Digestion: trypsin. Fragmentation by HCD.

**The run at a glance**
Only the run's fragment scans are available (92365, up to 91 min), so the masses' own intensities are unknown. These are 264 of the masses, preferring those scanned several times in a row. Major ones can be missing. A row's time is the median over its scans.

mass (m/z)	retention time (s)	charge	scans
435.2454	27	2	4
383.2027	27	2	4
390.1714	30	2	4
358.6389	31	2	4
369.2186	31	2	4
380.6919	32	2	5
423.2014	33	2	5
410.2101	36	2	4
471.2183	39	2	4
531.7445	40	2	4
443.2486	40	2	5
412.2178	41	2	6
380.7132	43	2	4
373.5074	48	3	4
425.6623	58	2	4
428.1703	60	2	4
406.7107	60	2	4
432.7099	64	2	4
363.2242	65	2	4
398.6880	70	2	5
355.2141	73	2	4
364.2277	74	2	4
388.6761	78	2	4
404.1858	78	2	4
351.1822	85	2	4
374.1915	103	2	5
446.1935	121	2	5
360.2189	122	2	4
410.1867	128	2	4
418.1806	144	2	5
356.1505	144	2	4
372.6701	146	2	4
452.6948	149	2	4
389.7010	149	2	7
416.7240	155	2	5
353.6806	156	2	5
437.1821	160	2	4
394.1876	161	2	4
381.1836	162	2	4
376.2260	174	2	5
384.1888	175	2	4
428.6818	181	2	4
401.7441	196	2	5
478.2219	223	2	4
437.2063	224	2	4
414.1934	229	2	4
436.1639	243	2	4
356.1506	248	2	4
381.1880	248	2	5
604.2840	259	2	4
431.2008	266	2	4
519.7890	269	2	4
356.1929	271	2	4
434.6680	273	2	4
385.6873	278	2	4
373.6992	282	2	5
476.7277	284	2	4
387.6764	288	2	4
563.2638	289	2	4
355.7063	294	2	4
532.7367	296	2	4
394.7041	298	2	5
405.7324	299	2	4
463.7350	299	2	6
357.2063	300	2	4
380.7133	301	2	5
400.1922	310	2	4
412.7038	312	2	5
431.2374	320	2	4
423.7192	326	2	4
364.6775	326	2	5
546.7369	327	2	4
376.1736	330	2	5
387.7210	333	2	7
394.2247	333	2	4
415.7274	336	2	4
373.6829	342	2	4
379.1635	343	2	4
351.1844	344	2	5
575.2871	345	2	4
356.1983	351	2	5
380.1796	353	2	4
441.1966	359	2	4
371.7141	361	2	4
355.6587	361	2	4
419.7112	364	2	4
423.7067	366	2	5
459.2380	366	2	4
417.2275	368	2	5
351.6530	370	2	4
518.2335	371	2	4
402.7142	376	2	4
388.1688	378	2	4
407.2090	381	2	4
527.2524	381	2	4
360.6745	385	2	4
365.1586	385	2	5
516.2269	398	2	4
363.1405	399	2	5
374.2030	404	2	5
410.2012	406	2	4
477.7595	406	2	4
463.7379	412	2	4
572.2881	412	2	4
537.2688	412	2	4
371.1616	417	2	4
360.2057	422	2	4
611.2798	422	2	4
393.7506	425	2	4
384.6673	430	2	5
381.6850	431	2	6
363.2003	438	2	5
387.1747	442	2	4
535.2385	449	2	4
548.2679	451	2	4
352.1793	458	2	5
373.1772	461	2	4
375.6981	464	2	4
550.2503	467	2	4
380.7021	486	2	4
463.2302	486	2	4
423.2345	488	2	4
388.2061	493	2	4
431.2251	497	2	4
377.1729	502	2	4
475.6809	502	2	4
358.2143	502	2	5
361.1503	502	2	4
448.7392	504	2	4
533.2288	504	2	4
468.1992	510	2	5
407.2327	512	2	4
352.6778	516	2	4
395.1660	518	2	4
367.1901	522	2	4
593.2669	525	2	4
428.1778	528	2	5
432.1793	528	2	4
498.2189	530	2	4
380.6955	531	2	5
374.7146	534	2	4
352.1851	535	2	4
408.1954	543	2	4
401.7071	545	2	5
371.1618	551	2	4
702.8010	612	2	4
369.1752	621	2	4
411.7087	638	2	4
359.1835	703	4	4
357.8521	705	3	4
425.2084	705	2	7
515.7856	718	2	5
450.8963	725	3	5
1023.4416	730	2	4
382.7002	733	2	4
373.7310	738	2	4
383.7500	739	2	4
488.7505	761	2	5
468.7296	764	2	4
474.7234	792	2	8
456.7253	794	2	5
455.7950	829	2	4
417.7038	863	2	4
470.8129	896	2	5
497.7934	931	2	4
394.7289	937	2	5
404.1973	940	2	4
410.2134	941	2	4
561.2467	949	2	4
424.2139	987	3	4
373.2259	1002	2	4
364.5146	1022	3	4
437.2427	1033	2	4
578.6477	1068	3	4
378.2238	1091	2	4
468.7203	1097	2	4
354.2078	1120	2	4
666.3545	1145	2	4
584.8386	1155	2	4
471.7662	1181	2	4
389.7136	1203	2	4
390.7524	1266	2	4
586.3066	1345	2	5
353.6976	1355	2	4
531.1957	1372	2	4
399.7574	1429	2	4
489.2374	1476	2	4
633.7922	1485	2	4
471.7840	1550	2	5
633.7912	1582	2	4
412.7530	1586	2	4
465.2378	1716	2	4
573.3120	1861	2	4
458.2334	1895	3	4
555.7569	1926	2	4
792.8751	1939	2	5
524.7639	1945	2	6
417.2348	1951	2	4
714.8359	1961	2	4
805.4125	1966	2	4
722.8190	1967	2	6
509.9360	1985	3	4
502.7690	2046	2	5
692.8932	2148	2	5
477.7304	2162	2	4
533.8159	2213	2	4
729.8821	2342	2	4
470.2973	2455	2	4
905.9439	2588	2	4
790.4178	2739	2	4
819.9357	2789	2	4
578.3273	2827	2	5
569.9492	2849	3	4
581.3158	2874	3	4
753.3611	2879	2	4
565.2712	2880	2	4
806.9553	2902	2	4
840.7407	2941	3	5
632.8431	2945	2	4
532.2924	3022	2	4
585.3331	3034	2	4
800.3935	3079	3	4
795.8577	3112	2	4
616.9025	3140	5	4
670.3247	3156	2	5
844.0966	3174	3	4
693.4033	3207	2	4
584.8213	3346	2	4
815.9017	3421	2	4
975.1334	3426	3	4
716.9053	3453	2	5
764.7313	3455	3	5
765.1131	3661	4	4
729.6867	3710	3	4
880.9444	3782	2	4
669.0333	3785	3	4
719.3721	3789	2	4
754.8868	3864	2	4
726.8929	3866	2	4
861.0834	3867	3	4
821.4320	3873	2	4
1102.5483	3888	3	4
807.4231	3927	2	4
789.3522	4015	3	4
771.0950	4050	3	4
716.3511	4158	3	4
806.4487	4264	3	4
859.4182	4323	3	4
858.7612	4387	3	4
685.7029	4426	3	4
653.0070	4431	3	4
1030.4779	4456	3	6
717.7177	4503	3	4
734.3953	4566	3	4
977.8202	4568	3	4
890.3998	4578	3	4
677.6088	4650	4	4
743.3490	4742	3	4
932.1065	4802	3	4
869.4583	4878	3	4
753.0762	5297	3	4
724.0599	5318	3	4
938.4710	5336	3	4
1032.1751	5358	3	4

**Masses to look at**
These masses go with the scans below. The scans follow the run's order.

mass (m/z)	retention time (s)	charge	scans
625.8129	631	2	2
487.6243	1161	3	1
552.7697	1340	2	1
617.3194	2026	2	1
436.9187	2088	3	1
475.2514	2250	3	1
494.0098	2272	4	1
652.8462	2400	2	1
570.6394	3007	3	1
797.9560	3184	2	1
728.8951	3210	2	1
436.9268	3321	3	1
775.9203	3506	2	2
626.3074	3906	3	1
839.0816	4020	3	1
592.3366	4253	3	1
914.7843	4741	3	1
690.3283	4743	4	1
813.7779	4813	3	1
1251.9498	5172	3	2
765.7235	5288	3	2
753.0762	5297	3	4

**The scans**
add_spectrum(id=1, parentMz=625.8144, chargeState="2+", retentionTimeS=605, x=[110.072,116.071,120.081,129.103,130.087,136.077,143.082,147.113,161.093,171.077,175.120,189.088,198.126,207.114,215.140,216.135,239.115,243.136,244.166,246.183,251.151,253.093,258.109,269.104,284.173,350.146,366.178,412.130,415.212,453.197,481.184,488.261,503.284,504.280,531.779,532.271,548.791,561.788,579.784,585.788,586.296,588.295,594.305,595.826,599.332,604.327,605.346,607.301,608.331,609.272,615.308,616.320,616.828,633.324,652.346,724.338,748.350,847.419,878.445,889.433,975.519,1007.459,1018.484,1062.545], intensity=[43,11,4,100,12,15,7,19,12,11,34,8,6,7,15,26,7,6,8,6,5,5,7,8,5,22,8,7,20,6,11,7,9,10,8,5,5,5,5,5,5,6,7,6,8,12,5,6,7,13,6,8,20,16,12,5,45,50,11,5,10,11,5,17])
Peptide call: STSKVDETVER
Assignment confidence: 0.99
Next best: -
Assigned peaks:
y1 +R	175.12
y4 +TVE	504.28
y5 +E	633.32
y6 +D	748.35
y7 +V	847.42
y8 +K	975.52
y8^2	488.26
y9 +S	1062.55
y9^2	531.78
b2 +ST	189.09
b5 +SKV	503.28
y5-H2O	615.31
y7-H2O^2	415.21
b2-H2O	171.08
b3-H2O	258.11
a2	161.09

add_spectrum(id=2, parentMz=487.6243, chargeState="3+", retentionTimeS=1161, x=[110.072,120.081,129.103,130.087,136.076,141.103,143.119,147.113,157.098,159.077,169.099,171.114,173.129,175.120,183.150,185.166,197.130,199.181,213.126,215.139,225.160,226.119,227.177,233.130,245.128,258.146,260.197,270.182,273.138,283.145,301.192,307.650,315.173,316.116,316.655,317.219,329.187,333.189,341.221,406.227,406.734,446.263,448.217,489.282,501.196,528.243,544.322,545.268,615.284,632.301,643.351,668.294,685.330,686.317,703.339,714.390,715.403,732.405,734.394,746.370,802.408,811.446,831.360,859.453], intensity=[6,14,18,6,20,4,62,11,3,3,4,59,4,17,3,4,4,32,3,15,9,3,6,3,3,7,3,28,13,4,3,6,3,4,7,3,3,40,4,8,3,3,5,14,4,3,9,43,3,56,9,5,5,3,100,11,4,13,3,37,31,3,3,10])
Peptide call: no confident match

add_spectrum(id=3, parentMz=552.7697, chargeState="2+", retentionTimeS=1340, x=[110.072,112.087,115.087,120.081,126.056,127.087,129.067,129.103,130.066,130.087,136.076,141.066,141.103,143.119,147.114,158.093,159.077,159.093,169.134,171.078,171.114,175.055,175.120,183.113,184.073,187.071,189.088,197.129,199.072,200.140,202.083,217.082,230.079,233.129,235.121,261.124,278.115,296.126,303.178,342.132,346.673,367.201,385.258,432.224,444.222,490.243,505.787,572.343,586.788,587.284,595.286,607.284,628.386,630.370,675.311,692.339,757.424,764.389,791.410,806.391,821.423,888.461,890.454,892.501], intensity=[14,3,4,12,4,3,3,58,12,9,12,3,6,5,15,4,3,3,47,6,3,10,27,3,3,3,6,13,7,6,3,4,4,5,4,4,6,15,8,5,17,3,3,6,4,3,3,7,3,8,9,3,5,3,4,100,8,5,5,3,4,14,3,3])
Peptide call: ESPVPYEGAR
Assignment confidence: 0.99
Next best: -
Assigned peaks:
y1 +R	175.12
y3 +GA	303.18
y4 +E	432.22
y5 +Y	595.29
y6 +P	692.34
y6^2	346.67
y7 +V	791.41
y8 +P	888.46
b2 +ES	217.08
y1-NH3	158.09
y6-NH3	675.31
b2-H2O	199.07
b3-H2O	296.13
a2	189.09
internal GA	129.07
internal EG-CO	159.08
internal PV-CO	169.13
internal EG	187.07
internal PV	197.13
internal PY-CO	233.13
internal PY	261.12
R-NH3 immonium	112.09
Y immonium	136.08

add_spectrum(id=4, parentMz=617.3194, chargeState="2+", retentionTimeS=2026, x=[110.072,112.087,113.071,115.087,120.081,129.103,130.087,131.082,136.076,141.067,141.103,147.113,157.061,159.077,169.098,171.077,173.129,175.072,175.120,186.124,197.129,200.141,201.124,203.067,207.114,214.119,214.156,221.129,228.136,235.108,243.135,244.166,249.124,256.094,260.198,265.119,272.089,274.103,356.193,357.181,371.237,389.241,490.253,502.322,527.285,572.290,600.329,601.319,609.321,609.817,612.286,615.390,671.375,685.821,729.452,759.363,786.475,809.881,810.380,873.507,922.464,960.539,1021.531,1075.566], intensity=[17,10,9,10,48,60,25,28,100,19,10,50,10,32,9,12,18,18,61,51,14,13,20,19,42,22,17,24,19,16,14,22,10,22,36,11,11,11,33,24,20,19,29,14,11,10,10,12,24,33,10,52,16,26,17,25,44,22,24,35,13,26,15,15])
Peptide call: ASDSSGGGLIEIK
Assignment confidence: 0.99
Next best: -
Assigned peaks:
y1 +K	147.11
y2 +I	260.20
y3 +E	389.24
y4 +I	502.32
y7 +GGL	729.45
y8 +G	786.48
y9 +S	873.51
y10 +S	960.54
y11 +D	1075.57
b2 +AS	159.08
b3 +D	274.10
y1-H2O	129.10
y1-NH3	130.09
b2-H2O	141.07
b3-H2O	256.09
a2	131.08
internal GGL	228.14

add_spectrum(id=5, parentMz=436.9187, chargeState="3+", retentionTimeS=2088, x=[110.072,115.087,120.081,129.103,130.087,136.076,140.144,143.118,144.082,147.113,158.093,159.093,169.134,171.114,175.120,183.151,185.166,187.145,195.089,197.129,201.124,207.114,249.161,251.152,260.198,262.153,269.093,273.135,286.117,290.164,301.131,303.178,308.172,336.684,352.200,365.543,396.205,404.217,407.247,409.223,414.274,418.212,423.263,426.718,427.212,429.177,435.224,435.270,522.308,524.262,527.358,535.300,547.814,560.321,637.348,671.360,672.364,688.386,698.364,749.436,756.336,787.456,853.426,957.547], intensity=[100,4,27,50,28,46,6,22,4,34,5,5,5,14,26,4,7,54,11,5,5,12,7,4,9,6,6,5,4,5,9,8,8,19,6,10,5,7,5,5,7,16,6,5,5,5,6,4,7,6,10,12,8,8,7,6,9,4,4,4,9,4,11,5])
Peptide call: TLHGLVQHYIK
Assignment confidence: 0.99
Next best: -
Assigned peaks:
y1 +K	147.11
y2 +I	260.20
y3 +Y	423.26
y4 +H	560.32
y5 +Q	688.39
y6 +V	787.46
y8 +GL	957.55
y9^2 +H	547.81
y9^3	365.54
b3 +TLH	352.20
b4 +G	409.22
b5 +L	522.31
b7 +VQ	749.44
y1-H2O	129.10
y1-NH3	130.09
y5-NH3	671.36
b2-H2O	197.13
a2	187.15
internal GL-CO	143.12
internal GL	171.11
internal HG	195.09
internal LH	251.15
internal HY-CO	273.14
internal HY	301.13
internal LHG	308.17
H immonium	110.07
Y immonium	136.08

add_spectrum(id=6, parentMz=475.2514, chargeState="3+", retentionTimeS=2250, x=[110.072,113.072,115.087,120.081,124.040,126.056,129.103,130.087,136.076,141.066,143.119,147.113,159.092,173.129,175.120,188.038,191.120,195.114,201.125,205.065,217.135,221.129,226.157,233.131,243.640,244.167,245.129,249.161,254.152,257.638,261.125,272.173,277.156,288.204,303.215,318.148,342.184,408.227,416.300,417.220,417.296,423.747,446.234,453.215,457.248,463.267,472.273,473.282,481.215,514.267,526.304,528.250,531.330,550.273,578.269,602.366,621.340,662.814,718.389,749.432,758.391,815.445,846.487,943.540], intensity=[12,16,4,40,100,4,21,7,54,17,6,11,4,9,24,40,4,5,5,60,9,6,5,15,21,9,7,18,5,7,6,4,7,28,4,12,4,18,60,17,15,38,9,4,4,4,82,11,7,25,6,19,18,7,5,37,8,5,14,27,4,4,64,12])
Peptide call: GM(ox)IYPPFADIRK
Assignment confidence: 0.99
Next best: -
Assigned peaks:
y1 +K	147.11
y2 +R	303.22
y3 +I	416.30
y4 +D	531.33
y5 +A	602.37
y6 +F	749.43
y7 +P	846.49
y7^2	423.75
y8 +P	943.54
y8^2	472.27
b2 +GM(ox)	205.07
b3 +I	318.15
b4 +Y	481.22
b5 +P	578.27
y1-H2O	129.10
y1-NH3	130.09
y8-H2O^2	463.27
b2-CH4SO	141.07
b3-CH4SO	254.15
b5-CH4SO	514.27
b7-CH4SO	758.39
a4	453.22
a5	550.27
internal PP	195.11
internal PF-CO	217.14
internal YP-CO	233.13
internal PF	245.13
internal IY-CO	249.16
internal YP	261.13
internal IY	277.16
internal PPF	342.18
internal PPFAD	528.25
F immonium	120.08
Y immonium	136.08

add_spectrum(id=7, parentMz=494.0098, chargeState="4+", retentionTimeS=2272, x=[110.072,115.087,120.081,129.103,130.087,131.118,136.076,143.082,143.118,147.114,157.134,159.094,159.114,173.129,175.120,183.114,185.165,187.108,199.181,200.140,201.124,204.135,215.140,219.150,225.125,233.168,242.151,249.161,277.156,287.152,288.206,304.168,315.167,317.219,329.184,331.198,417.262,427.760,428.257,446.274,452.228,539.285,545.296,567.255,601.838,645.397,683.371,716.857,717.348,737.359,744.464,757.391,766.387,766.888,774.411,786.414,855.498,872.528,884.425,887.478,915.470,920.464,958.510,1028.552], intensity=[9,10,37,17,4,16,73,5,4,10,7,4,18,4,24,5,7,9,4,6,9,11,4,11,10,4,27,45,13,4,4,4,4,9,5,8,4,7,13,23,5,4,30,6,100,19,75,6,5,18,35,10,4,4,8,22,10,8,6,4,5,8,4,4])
Peptide call: AAISVVDEMVHAQYKPSK
Assignment confidence: 0.90
Next best: -
Assigned peaks:
y1 +K	147.11
y3 +PS	331.20
y8	958.51
y12^2	716.86
y13^2 +V	766.39
b2 +AA	143.08
y1-H2O	129.10
y1-NH3	130.09
a2	115.09
H immonium	110.07
Y immonium	136.08
y13^2 isotope	766.89

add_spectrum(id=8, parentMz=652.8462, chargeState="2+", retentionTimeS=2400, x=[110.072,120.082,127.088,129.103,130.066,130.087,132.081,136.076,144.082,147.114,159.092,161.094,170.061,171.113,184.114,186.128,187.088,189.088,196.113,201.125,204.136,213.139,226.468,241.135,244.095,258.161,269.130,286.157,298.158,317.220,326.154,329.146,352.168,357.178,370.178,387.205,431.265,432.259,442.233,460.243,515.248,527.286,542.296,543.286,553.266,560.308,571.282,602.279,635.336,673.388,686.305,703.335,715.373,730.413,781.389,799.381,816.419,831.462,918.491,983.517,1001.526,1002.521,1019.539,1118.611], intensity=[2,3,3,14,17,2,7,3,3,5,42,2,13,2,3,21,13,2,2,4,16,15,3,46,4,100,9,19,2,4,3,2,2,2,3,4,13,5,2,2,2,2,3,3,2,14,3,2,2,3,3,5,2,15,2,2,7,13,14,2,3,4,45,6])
Peptide call: WVTSTGIENIGK
Assignment confidence: 0.99
Next best: -
Assigned peaks:
y1 +K	147.11
y2 +G	204.14
y3 +I	317.22
y4 +N	431.27
y5 +E	560.31
y6 +I	673.39
y7 +G	730.41
y8 +T	831.46
y9 +S	918.49
y10 +T	1019.54
y11 +V	1118.61
b2 +WV	286.16
b3 +T	387.21
y1-H2O	129.10
y1-NH3	130.09
y5-H2O	542.30
y5-NH3	543.29
y10-H2O	1001.53
y10-NH3	1002.52
a2	258.16
internal TS-CO	161.09
internal GI	171.11
internal TS	189.09
internal VT	201.13
internal EN	244.10
internal IEN	357.18
W immonium	159.09

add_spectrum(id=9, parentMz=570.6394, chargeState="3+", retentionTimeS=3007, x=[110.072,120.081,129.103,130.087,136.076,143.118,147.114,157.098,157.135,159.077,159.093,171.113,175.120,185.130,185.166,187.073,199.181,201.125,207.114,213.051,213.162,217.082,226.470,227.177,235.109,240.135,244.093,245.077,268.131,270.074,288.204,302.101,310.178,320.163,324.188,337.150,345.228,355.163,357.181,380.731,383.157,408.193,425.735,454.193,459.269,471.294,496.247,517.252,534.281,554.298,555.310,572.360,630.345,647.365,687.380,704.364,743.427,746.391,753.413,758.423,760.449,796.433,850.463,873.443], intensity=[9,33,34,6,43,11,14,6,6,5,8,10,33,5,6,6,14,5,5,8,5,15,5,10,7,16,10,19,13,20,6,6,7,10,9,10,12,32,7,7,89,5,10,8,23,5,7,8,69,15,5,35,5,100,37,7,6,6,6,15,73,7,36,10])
Peptide call: GVYAIGDAIPGPMLAHK
Assignment confidence: 0.70
Next best: other, probability 0.30
Assigned peaks:
y1 +K	147.11
y7	753.41
y8 +P	850.46
y8^2	425.74
b2 +GV	157.10
b3 +Y	320.16
y1-NH3	130.09
y14-NH3^2	687.38
a2	129.10
H immonium	110.07
Y immonium	136.08

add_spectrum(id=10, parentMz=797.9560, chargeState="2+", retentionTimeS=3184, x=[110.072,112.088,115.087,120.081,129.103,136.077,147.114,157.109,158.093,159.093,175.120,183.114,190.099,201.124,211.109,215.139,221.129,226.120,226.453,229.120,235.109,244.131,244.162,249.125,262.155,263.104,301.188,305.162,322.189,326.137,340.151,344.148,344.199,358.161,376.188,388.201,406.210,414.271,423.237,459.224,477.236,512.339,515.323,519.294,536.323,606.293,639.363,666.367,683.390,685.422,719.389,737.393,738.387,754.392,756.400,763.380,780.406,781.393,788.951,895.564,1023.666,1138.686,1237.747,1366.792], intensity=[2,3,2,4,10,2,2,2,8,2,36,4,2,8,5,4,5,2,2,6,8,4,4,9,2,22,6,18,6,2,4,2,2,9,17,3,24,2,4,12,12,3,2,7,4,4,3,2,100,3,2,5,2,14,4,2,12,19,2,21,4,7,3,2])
Peptide call: EVEVDKPLGLTLGPK
Assignment confidence: 0.99
Next best: -
Assigned peaks:
y1 +K	147.11
y2 +P	244.16
y3 +G	301.19
y4 +L	414.27
y5 +T	515.32
y7 +GL	685.42
y9 +PL	895.56
y10 +K	1023.67
y10^2	512.34
y11 +D	1138.69
y12 +V	1237.75
y13 +E	1366.79
b2 +EV	229.12
b3 +E	358.16
y1-H2O	129.10
b2-H2O	211.11
b3-H2O	340.15
b12-NH3^2	639.36
a2	201.12
precursor-H2O^2	788.95

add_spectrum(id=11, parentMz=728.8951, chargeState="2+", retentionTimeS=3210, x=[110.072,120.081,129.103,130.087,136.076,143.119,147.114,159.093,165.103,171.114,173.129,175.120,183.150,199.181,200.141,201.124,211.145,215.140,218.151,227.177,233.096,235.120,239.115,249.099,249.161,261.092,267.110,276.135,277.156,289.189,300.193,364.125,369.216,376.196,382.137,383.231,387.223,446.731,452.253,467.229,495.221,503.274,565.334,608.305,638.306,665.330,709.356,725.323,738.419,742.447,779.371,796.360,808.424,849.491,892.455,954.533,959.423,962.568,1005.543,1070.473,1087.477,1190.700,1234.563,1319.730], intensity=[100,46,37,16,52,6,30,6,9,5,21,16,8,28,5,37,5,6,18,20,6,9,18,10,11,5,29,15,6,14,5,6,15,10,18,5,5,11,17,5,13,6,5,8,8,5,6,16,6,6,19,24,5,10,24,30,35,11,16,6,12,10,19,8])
Peptide call: HEDILGNLLYAAK
Assignment confidence: 0.99
Next best: -
Assigned peaks:
y1 +K	147.11
y2 +A	218.15
y3 +A	289.19
y4 +Y	452.25
y5 +L	565.33
y8 +GNL	849.49
y9 +L	962.57
y12 +EDI	1319.73
b2 +HE	267.11
b3 +D	382.14
b4 +I	495.22
b5 +L	608.31
b6 +G	665.33
b7 +N	779.37
b8 +L	892.46
b8^2	446.73
b9 +L	1005.54
b9^2	503.27
y1-H2O	129.10
y1-NH3	130.09
y2-H2O	200.14
y2-NH3	201.12
b2-H2O	249.10
b3-H2O	364.13
a2	239.12
a4	467.23
internal LG-CO	143.12
internal LG	171.11
internal IL-CO	199.18
internal IL	227.18
internal LY-CO	249.16
internal LY	277.16
H immonium	110.07
Y immonium	136.08

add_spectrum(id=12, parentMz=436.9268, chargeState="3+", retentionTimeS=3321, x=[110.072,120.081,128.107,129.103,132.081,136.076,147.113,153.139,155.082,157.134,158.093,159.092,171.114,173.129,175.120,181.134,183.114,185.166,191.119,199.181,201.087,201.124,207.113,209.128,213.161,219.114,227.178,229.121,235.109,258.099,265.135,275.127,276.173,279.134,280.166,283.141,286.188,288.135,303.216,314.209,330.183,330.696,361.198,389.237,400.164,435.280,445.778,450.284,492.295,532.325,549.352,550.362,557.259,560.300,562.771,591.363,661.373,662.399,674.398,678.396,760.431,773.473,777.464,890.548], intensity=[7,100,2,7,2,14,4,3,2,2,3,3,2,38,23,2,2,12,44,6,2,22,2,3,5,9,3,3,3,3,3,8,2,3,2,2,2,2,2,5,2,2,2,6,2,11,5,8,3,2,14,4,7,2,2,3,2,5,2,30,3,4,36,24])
Peptide call: AFSIIVEVFKR
Assignment confidence: 0.99
Next best: -
Assigned peaks:
y1 +R	175.12
y2 +K	303.22
y3 +F	450.28
y4 +V	549.35
y5 +E	678.40
y6 +V	777.46
y6^2	389.24
y7 +I	890.55
y7^2	445.78
b2 +AF	219.11
b7	760.43
y1-NH3	158.09
y2-NH3	286.19
y4-NH3	532.33
y5-NH3	661.37
y5-H2O^2	330.70
b3-H2O	288.14
a2	191.12
internal SI-CO	173.13
internal SI-H2O	183.11
internal IV-CO	185.17
internal II-CO	199.18
internal SI	201.12
internal FS-CO	207.11
internal IV	213.16
internal II	227.18
internal VE	229.12
internal FS	235.11
internal FK	276.17
internal SII	314.21
F immonium	120.08

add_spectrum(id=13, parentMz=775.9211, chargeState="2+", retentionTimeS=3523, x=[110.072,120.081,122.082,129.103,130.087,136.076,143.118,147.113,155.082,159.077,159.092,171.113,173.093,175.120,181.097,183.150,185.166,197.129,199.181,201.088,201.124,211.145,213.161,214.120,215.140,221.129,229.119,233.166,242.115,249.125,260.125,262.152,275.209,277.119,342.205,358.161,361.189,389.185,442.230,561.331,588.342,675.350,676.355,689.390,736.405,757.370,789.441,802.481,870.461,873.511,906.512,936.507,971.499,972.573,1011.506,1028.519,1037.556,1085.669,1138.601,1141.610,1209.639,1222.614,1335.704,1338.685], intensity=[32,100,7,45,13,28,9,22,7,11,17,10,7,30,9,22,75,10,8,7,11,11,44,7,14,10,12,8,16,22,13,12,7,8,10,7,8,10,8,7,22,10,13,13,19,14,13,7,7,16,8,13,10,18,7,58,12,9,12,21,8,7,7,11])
Peptide call: LVEATTFLDEATIK
Assignment confidence: 0.99
Next best: -
Assigned peaks:
y1 +K	147.11
y5	561.33
y6 +D	676.36
y7 +L	789.44
y8 +F	936.51
y9 +T	1037.56
y10 +T	1138.60
y11 +A	1209.64
y12 +E	1338.69
b2 +LV	213.16
b3 +E	342.21
y1-H2O	129.10
y1-NH3	130.09
a2	185.17
internal LDE	358.16
F immonium	120.08

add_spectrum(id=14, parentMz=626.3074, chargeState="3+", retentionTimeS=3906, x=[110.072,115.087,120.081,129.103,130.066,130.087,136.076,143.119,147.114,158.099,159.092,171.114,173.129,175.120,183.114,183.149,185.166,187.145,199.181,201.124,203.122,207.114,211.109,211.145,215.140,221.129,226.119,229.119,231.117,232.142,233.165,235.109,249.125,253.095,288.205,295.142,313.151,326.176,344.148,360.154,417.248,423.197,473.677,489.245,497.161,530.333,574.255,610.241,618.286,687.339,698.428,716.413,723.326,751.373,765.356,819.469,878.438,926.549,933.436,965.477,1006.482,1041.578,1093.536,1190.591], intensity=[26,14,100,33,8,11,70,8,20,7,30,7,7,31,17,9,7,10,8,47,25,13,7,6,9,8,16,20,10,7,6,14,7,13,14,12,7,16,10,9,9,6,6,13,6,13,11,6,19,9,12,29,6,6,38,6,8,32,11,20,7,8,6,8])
Peptide call: MVEVDIPQSLFEEQGR
Assignment confidence: 0.99
Next best: -
Assigned peaks:
y1 +R	175.12
y2 +G	232.14
y4 +EQ	489.25
y5 +E	618.29
y6 +F	765.36
y7 +L	878.44
y8 +S	965.48
y9 +Q	1093.54
y10 +P	1190.59
b2 +MV	231.12
b3 +E	360.15
b5 +VD	574.26
b6 +I	687.34
a2	203.12
internal PQS-H2O	295.14
internal PQS	313.15
internal EVD	344.15
F immonium	120.08

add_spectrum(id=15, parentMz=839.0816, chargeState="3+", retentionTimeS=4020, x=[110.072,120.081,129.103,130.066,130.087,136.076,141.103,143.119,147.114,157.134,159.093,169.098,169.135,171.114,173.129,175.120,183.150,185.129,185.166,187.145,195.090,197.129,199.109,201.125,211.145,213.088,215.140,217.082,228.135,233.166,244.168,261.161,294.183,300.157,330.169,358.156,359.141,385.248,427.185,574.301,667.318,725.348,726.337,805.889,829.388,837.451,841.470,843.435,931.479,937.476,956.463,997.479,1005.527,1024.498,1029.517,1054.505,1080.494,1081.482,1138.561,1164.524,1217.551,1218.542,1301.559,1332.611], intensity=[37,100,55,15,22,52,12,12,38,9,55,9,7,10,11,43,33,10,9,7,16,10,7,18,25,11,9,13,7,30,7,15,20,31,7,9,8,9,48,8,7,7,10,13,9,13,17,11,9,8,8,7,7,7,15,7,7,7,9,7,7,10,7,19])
Peptide call: no confident match

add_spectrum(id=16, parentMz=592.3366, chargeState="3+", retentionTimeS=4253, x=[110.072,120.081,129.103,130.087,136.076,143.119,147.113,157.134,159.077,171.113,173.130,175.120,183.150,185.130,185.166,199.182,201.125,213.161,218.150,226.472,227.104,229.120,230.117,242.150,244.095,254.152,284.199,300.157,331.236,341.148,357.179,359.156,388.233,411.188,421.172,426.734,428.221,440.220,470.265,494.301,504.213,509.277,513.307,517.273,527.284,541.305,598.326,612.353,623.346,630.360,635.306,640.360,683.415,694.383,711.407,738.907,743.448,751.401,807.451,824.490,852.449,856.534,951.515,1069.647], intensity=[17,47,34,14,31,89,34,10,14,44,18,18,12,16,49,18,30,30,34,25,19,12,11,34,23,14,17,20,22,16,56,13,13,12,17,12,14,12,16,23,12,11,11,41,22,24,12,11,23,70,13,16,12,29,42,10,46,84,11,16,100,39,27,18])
Peptide call: AVLQDIAIVTGAEYLAK
Assignment confidence: 0.99
Next best: -
Assigned peaks:
y1 +K	147.11
y2 +A	218.15
y3 +L	331.24
y4 +Y	494.30
y5 +E	623.35
y6 +A	694.38
y7 +G	751.40
y8 +T	852.45
y8^2	426.73
y9 +V	951.52
b2 +AV	171.11
b3 +L	284.20
b5 +QD	527.28
b6 +I	640.36
b7 +A	711.41
b8 +I	824.49
y1-H2O	129.10
y1-NH3	130.09
y2-NH3	201.13
b5-H2O	509.28
a2	143.12
a7	683.42
internal IA-CO	157.13
internal TG	159.08
internal IA	185.13
internal VL-CO	185.17
internal VL	213.16
internal DI	229.12
internal LQ	242.15
internal QD	244.10
internal DIA	300.16
internal LQD	357.18
internal TGAE	359.16
internal GAEY	421.17
internal LQDI	470.27
Y immonium	136.08

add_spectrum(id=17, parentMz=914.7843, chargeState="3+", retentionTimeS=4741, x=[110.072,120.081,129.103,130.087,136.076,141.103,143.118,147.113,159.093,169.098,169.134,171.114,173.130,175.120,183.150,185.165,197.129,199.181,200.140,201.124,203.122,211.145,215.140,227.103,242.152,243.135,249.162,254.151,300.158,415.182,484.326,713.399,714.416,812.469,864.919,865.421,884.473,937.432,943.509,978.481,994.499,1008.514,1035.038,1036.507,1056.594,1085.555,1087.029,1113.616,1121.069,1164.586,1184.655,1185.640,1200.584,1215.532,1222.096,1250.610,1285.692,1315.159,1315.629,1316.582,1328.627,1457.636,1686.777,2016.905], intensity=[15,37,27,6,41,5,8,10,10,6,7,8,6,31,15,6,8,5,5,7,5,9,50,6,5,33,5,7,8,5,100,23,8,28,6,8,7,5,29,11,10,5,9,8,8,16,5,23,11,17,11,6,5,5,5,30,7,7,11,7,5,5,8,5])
Peptide call: LEGDSATIQVYEETAGLMVNDPVLR, carrying a sodium ion in place of a proton (+21.982 Da) at an undetermined site
Assignment confidence: 0.90
Next best: -
Assigned peaks:
y1 +R	175.12
y4 +PVL	484.33
y6 +ND	713.40
y7 +V	812.47
y8 +M	943.51
y9 +L	1056.59
y10 +G	1113.62
y11 +A	1184.66
y12 +T	1285.69
y15^2 +YE(na)E	864.92
y17^2 +QV	978.48
y18^2 +I	1035.04
y19^2 +T	1085.56
y20^2 +A	1121.07
y21^2 +S	1164.59
y22^2 +D	1222.10
y23^2 +G	1250.61
b2 +LE	243.14
b3 +G	300.16
b4 +D	415.18
b13	1457.64
b16 +TAG	1686.78
a2	215.14
internal GL-CO	143.12
internal PV-CO	169.13
internal GL	171.11
internal PV	197.13
internal IQ	242.15
Y immonium	136.08
y15^2 isotope	865.42

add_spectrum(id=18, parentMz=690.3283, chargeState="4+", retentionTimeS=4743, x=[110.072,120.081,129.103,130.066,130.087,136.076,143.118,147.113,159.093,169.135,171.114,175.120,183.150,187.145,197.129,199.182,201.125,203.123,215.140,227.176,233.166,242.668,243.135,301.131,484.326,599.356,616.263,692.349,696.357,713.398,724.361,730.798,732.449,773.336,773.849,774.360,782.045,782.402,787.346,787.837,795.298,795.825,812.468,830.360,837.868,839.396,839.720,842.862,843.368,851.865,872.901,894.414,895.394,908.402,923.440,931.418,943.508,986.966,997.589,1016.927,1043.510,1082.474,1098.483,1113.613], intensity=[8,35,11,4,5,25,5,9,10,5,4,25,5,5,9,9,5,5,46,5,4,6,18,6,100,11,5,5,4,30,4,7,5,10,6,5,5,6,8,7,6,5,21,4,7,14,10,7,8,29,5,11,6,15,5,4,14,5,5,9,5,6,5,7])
Peptide call: LEGDSATIQVYEETAGLMVNDPVLR + a calcium ion in place of two protons (+37.947 Da) (site open)
Assignment confidence: 0.40
Next best: other, probability 0.60
Assigned peaks:
y1 +R	175.12
y4 +PVL	484.33
y4^2	242.67
y5 +D	599.36
y6 +N	713.40
y7 +V	812.47
y8 +M	943.51
y10 +GL	1113.61
y15^2	872.90
b2 +LE	243.14
a2	215.14
internal GL-CO	143.12
internal PV-CO	169.14
internal GL	171.11
internal PV	197.13
Y immonium	136.08

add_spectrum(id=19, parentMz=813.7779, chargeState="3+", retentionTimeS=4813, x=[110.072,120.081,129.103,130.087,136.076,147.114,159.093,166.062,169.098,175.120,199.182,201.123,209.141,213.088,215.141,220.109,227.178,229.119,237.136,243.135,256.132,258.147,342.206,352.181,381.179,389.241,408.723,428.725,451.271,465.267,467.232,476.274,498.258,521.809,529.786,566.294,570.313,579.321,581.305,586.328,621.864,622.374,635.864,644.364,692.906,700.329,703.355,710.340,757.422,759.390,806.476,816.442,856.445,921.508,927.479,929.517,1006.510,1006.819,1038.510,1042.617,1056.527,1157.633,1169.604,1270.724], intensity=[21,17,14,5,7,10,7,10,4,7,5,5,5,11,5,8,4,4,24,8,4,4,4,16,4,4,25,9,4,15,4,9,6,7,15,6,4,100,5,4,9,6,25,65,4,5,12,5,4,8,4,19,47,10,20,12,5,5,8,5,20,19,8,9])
Peptide call: VHDTIHLLLDLLEAPDPASLEK
Assignment confidence: 0.99
Next best: -
Assigned peaks:
y1 +K	147.11
y3 +LE	389.24
y4 +S	476.27
y6 +PA	644.36
y7 +D	759.39
y8 +P	856.45
y8^2	428.73
y9 +A	927.48
y10 +E	1056.53
y11 +L	1169.60
b2 +VH	237.14
b5 +DTI	566.29
b6 +H	703.36
b6^2	352.18
b7 +L	816.44
b7^2	408.72
b8 +L	929.52
b8^2	465.27
b9 +L	1042.62
b9^2	521.81
b10 +D	1157.63
b10^2	579.32
b11 +L	1270.72
b11^2	635.86
y1-H2O	129.10
y1-NH3	130.09
y2-H2O	258.15
y10-H2O	1038.51
b10-H2O^2	570.31
a2	209.14
internal AP	169.10
internal LL-CO	199.18
internal SL	201.12
internal PD	213.09
internal TI	215.14
internal LL	227.18
internal LD	229.12
internal LE	243.14
internal PAS	256.13
internal LLD	342.21
internal APDP	381.18
internal PASLE	498.26
H immonium	110.07

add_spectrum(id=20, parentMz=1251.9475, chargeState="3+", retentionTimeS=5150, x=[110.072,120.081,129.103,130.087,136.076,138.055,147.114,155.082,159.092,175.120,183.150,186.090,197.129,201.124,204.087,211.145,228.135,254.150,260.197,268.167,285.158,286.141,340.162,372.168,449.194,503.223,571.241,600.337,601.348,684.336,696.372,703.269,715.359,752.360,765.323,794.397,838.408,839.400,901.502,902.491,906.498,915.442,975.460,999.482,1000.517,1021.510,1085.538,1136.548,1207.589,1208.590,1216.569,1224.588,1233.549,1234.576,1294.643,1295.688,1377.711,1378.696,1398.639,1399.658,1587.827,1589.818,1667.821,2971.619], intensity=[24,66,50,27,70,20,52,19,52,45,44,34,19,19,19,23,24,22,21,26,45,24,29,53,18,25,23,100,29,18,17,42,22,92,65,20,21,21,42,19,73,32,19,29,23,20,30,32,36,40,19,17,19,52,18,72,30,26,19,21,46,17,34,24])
Peptide call: GQWLPGLASPTYLDGSLPGDNGFDPLGLAEDPENLK
Assignment confidence: 0.90
Next best: -
Assigned peaks:
y1 +K	147.11
y2 +L	260.20
y5 +PEN	600.34
y6 +D	715.36
y8 +AE	915.44
y10 +GL	1085.54
y12 +PL	1295.69
y19^2	999.48
b2 +GQ	186.09
b3 +W	372.17
y1-H2O	129.10
y1-NH3	130.09
internal LPG	268.17
internal SPT	286.14
F immonium	120.08
Y immonium	136.08
W immonium	159.09

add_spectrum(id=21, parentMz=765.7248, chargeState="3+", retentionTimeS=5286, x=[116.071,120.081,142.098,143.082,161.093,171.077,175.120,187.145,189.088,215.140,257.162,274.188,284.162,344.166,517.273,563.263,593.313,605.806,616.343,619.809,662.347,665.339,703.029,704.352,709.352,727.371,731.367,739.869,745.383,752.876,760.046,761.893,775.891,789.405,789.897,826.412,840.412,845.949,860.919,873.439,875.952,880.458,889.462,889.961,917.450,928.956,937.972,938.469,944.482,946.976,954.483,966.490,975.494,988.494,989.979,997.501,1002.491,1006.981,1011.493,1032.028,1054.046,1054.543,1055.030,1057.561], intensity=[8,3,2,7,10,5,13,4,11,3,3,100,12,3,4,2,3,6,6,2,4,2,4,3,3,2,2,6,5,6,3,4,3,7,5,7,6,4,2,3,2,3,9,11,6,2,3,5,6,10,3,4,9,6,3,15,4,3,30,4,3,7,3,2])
Peptide call: unidentified

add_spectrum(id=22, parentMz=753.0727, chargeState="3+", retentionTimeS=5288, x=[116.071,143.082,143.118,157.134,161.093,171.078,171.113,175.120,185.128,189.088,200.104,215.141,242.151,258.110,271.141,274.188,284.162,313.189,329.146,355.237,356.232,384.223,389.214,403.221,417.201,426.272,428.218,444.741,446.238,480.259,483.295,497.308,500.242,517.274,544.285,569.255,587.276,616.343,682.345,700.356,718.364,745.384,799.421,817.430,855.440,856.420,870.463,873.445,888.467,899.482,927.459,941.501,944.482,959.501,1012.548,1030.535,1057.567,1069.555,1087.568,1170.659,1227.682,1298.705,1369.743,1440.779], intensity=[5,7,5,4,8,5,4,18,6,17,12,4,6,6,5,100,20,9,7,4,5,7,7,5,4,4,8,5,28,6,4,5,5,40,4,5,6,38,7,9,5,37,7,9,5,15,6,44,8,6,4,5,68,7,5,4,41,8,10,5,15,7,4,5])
Peptide call: STLTDSLVAAAGIIAQEVAGDVR
Assignment confidence: 0.99
Next best: -
Assigned peaks:
y1 +R	175.12
y2 +V	274.19
y3 +D	389.21
y4 +G	446.24
y5 +A	517.27
y6 +V	616.34
y7 +E	745.38
y8 +Q	873.45
y9 +A	944.48
y10 +I	1057.57
y11 +I	1170.66
y12 +G	1227.68
y13 +A	1298.71
y14 +A	1369.74
y15 +A	1440.78
b2 +ST	189.09
b4 +LT	403.22
b7 +DSL	718.36
b8 +V	817.43
b9 +A	888.47
b10 +A	959.50
b11 +A	1030.54
b12 +G	1087.57
y8-H2O	855.44
y8-NH3	856.42
y9-NH3	927.46
b2-H2O	171.08
b3-H2O	284.16
b5-H2O	500.24
b6-H2O	587.28
b7-H2O	700.36
b8-H2O	799.42
b9-H2O	870.46
b10-H2O	941.50
b11-H2O	1012.55
b12-H2O	1069.56
a2	161.09
internal AA	143.08
internal VA-CO	143.12
internal IA-CO	157.13
internal VA	171.11
internal IA	185.13
internal AQ	200.10
internal TL	215.14
internal VAA	242.15
internal QE	258.11
internal AAAG	271.14
internal IAQ	313.19
internal AQE	329.15
internal LVAA	355.24
internal LTDS	417.20
internal IIAQ	426.27
internal AQEV	428.22

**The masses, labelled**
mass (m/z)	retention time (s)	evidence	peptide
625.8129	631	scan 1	STSKVDETVER
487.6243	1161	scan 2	not assigned
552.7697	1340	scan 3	ESPVPYEGAR
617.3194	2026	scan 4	ASDSSGGGLIEIK
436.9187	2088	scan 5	TLHGLVQHYIK
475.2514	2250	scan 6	GM(ox)IYPPFADIRK
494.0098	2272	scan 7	AAISVVDEMVHAQYKPSK
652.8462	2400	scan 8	WVTSTGIENIGK
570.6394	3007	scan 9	GVYAIGDAIPGPMLAHK (uncertain)
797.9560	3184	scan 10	EVEVDKPLGLTLGPK
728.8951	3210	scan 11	HEDILGNLLYAAK
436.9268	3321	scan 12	AFSIIVEVFKR
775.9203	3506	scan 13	LVEATTFLDEATIK
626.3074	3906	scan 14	MVEVDIPQSLFEEQGR
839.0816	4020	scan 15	not assigned
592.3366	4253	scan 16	AVLQDIAIVTGAEYLAK
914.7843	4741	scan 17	LEGDSATIQVYEETAGLMVNDPVLR with a sodium ion in place of a proton (+21.982 Da); the site is not settled
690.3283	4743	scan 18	LEGDSATIQVYEETAGLMVNDPVLR + a calcium ion in place of two protons (+37.947 Da) (site open) (only a guess)
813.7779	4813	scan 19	VHDTIHLLLDLLEAPDPASLEK
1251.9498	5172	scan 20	GQWLPGLASPTYLDGSLPGDNGFDPLGLAEDPENLK
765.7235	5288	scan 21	not assigned
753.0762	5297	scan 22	STLTDSLVAAAGIIAQEVAGDVR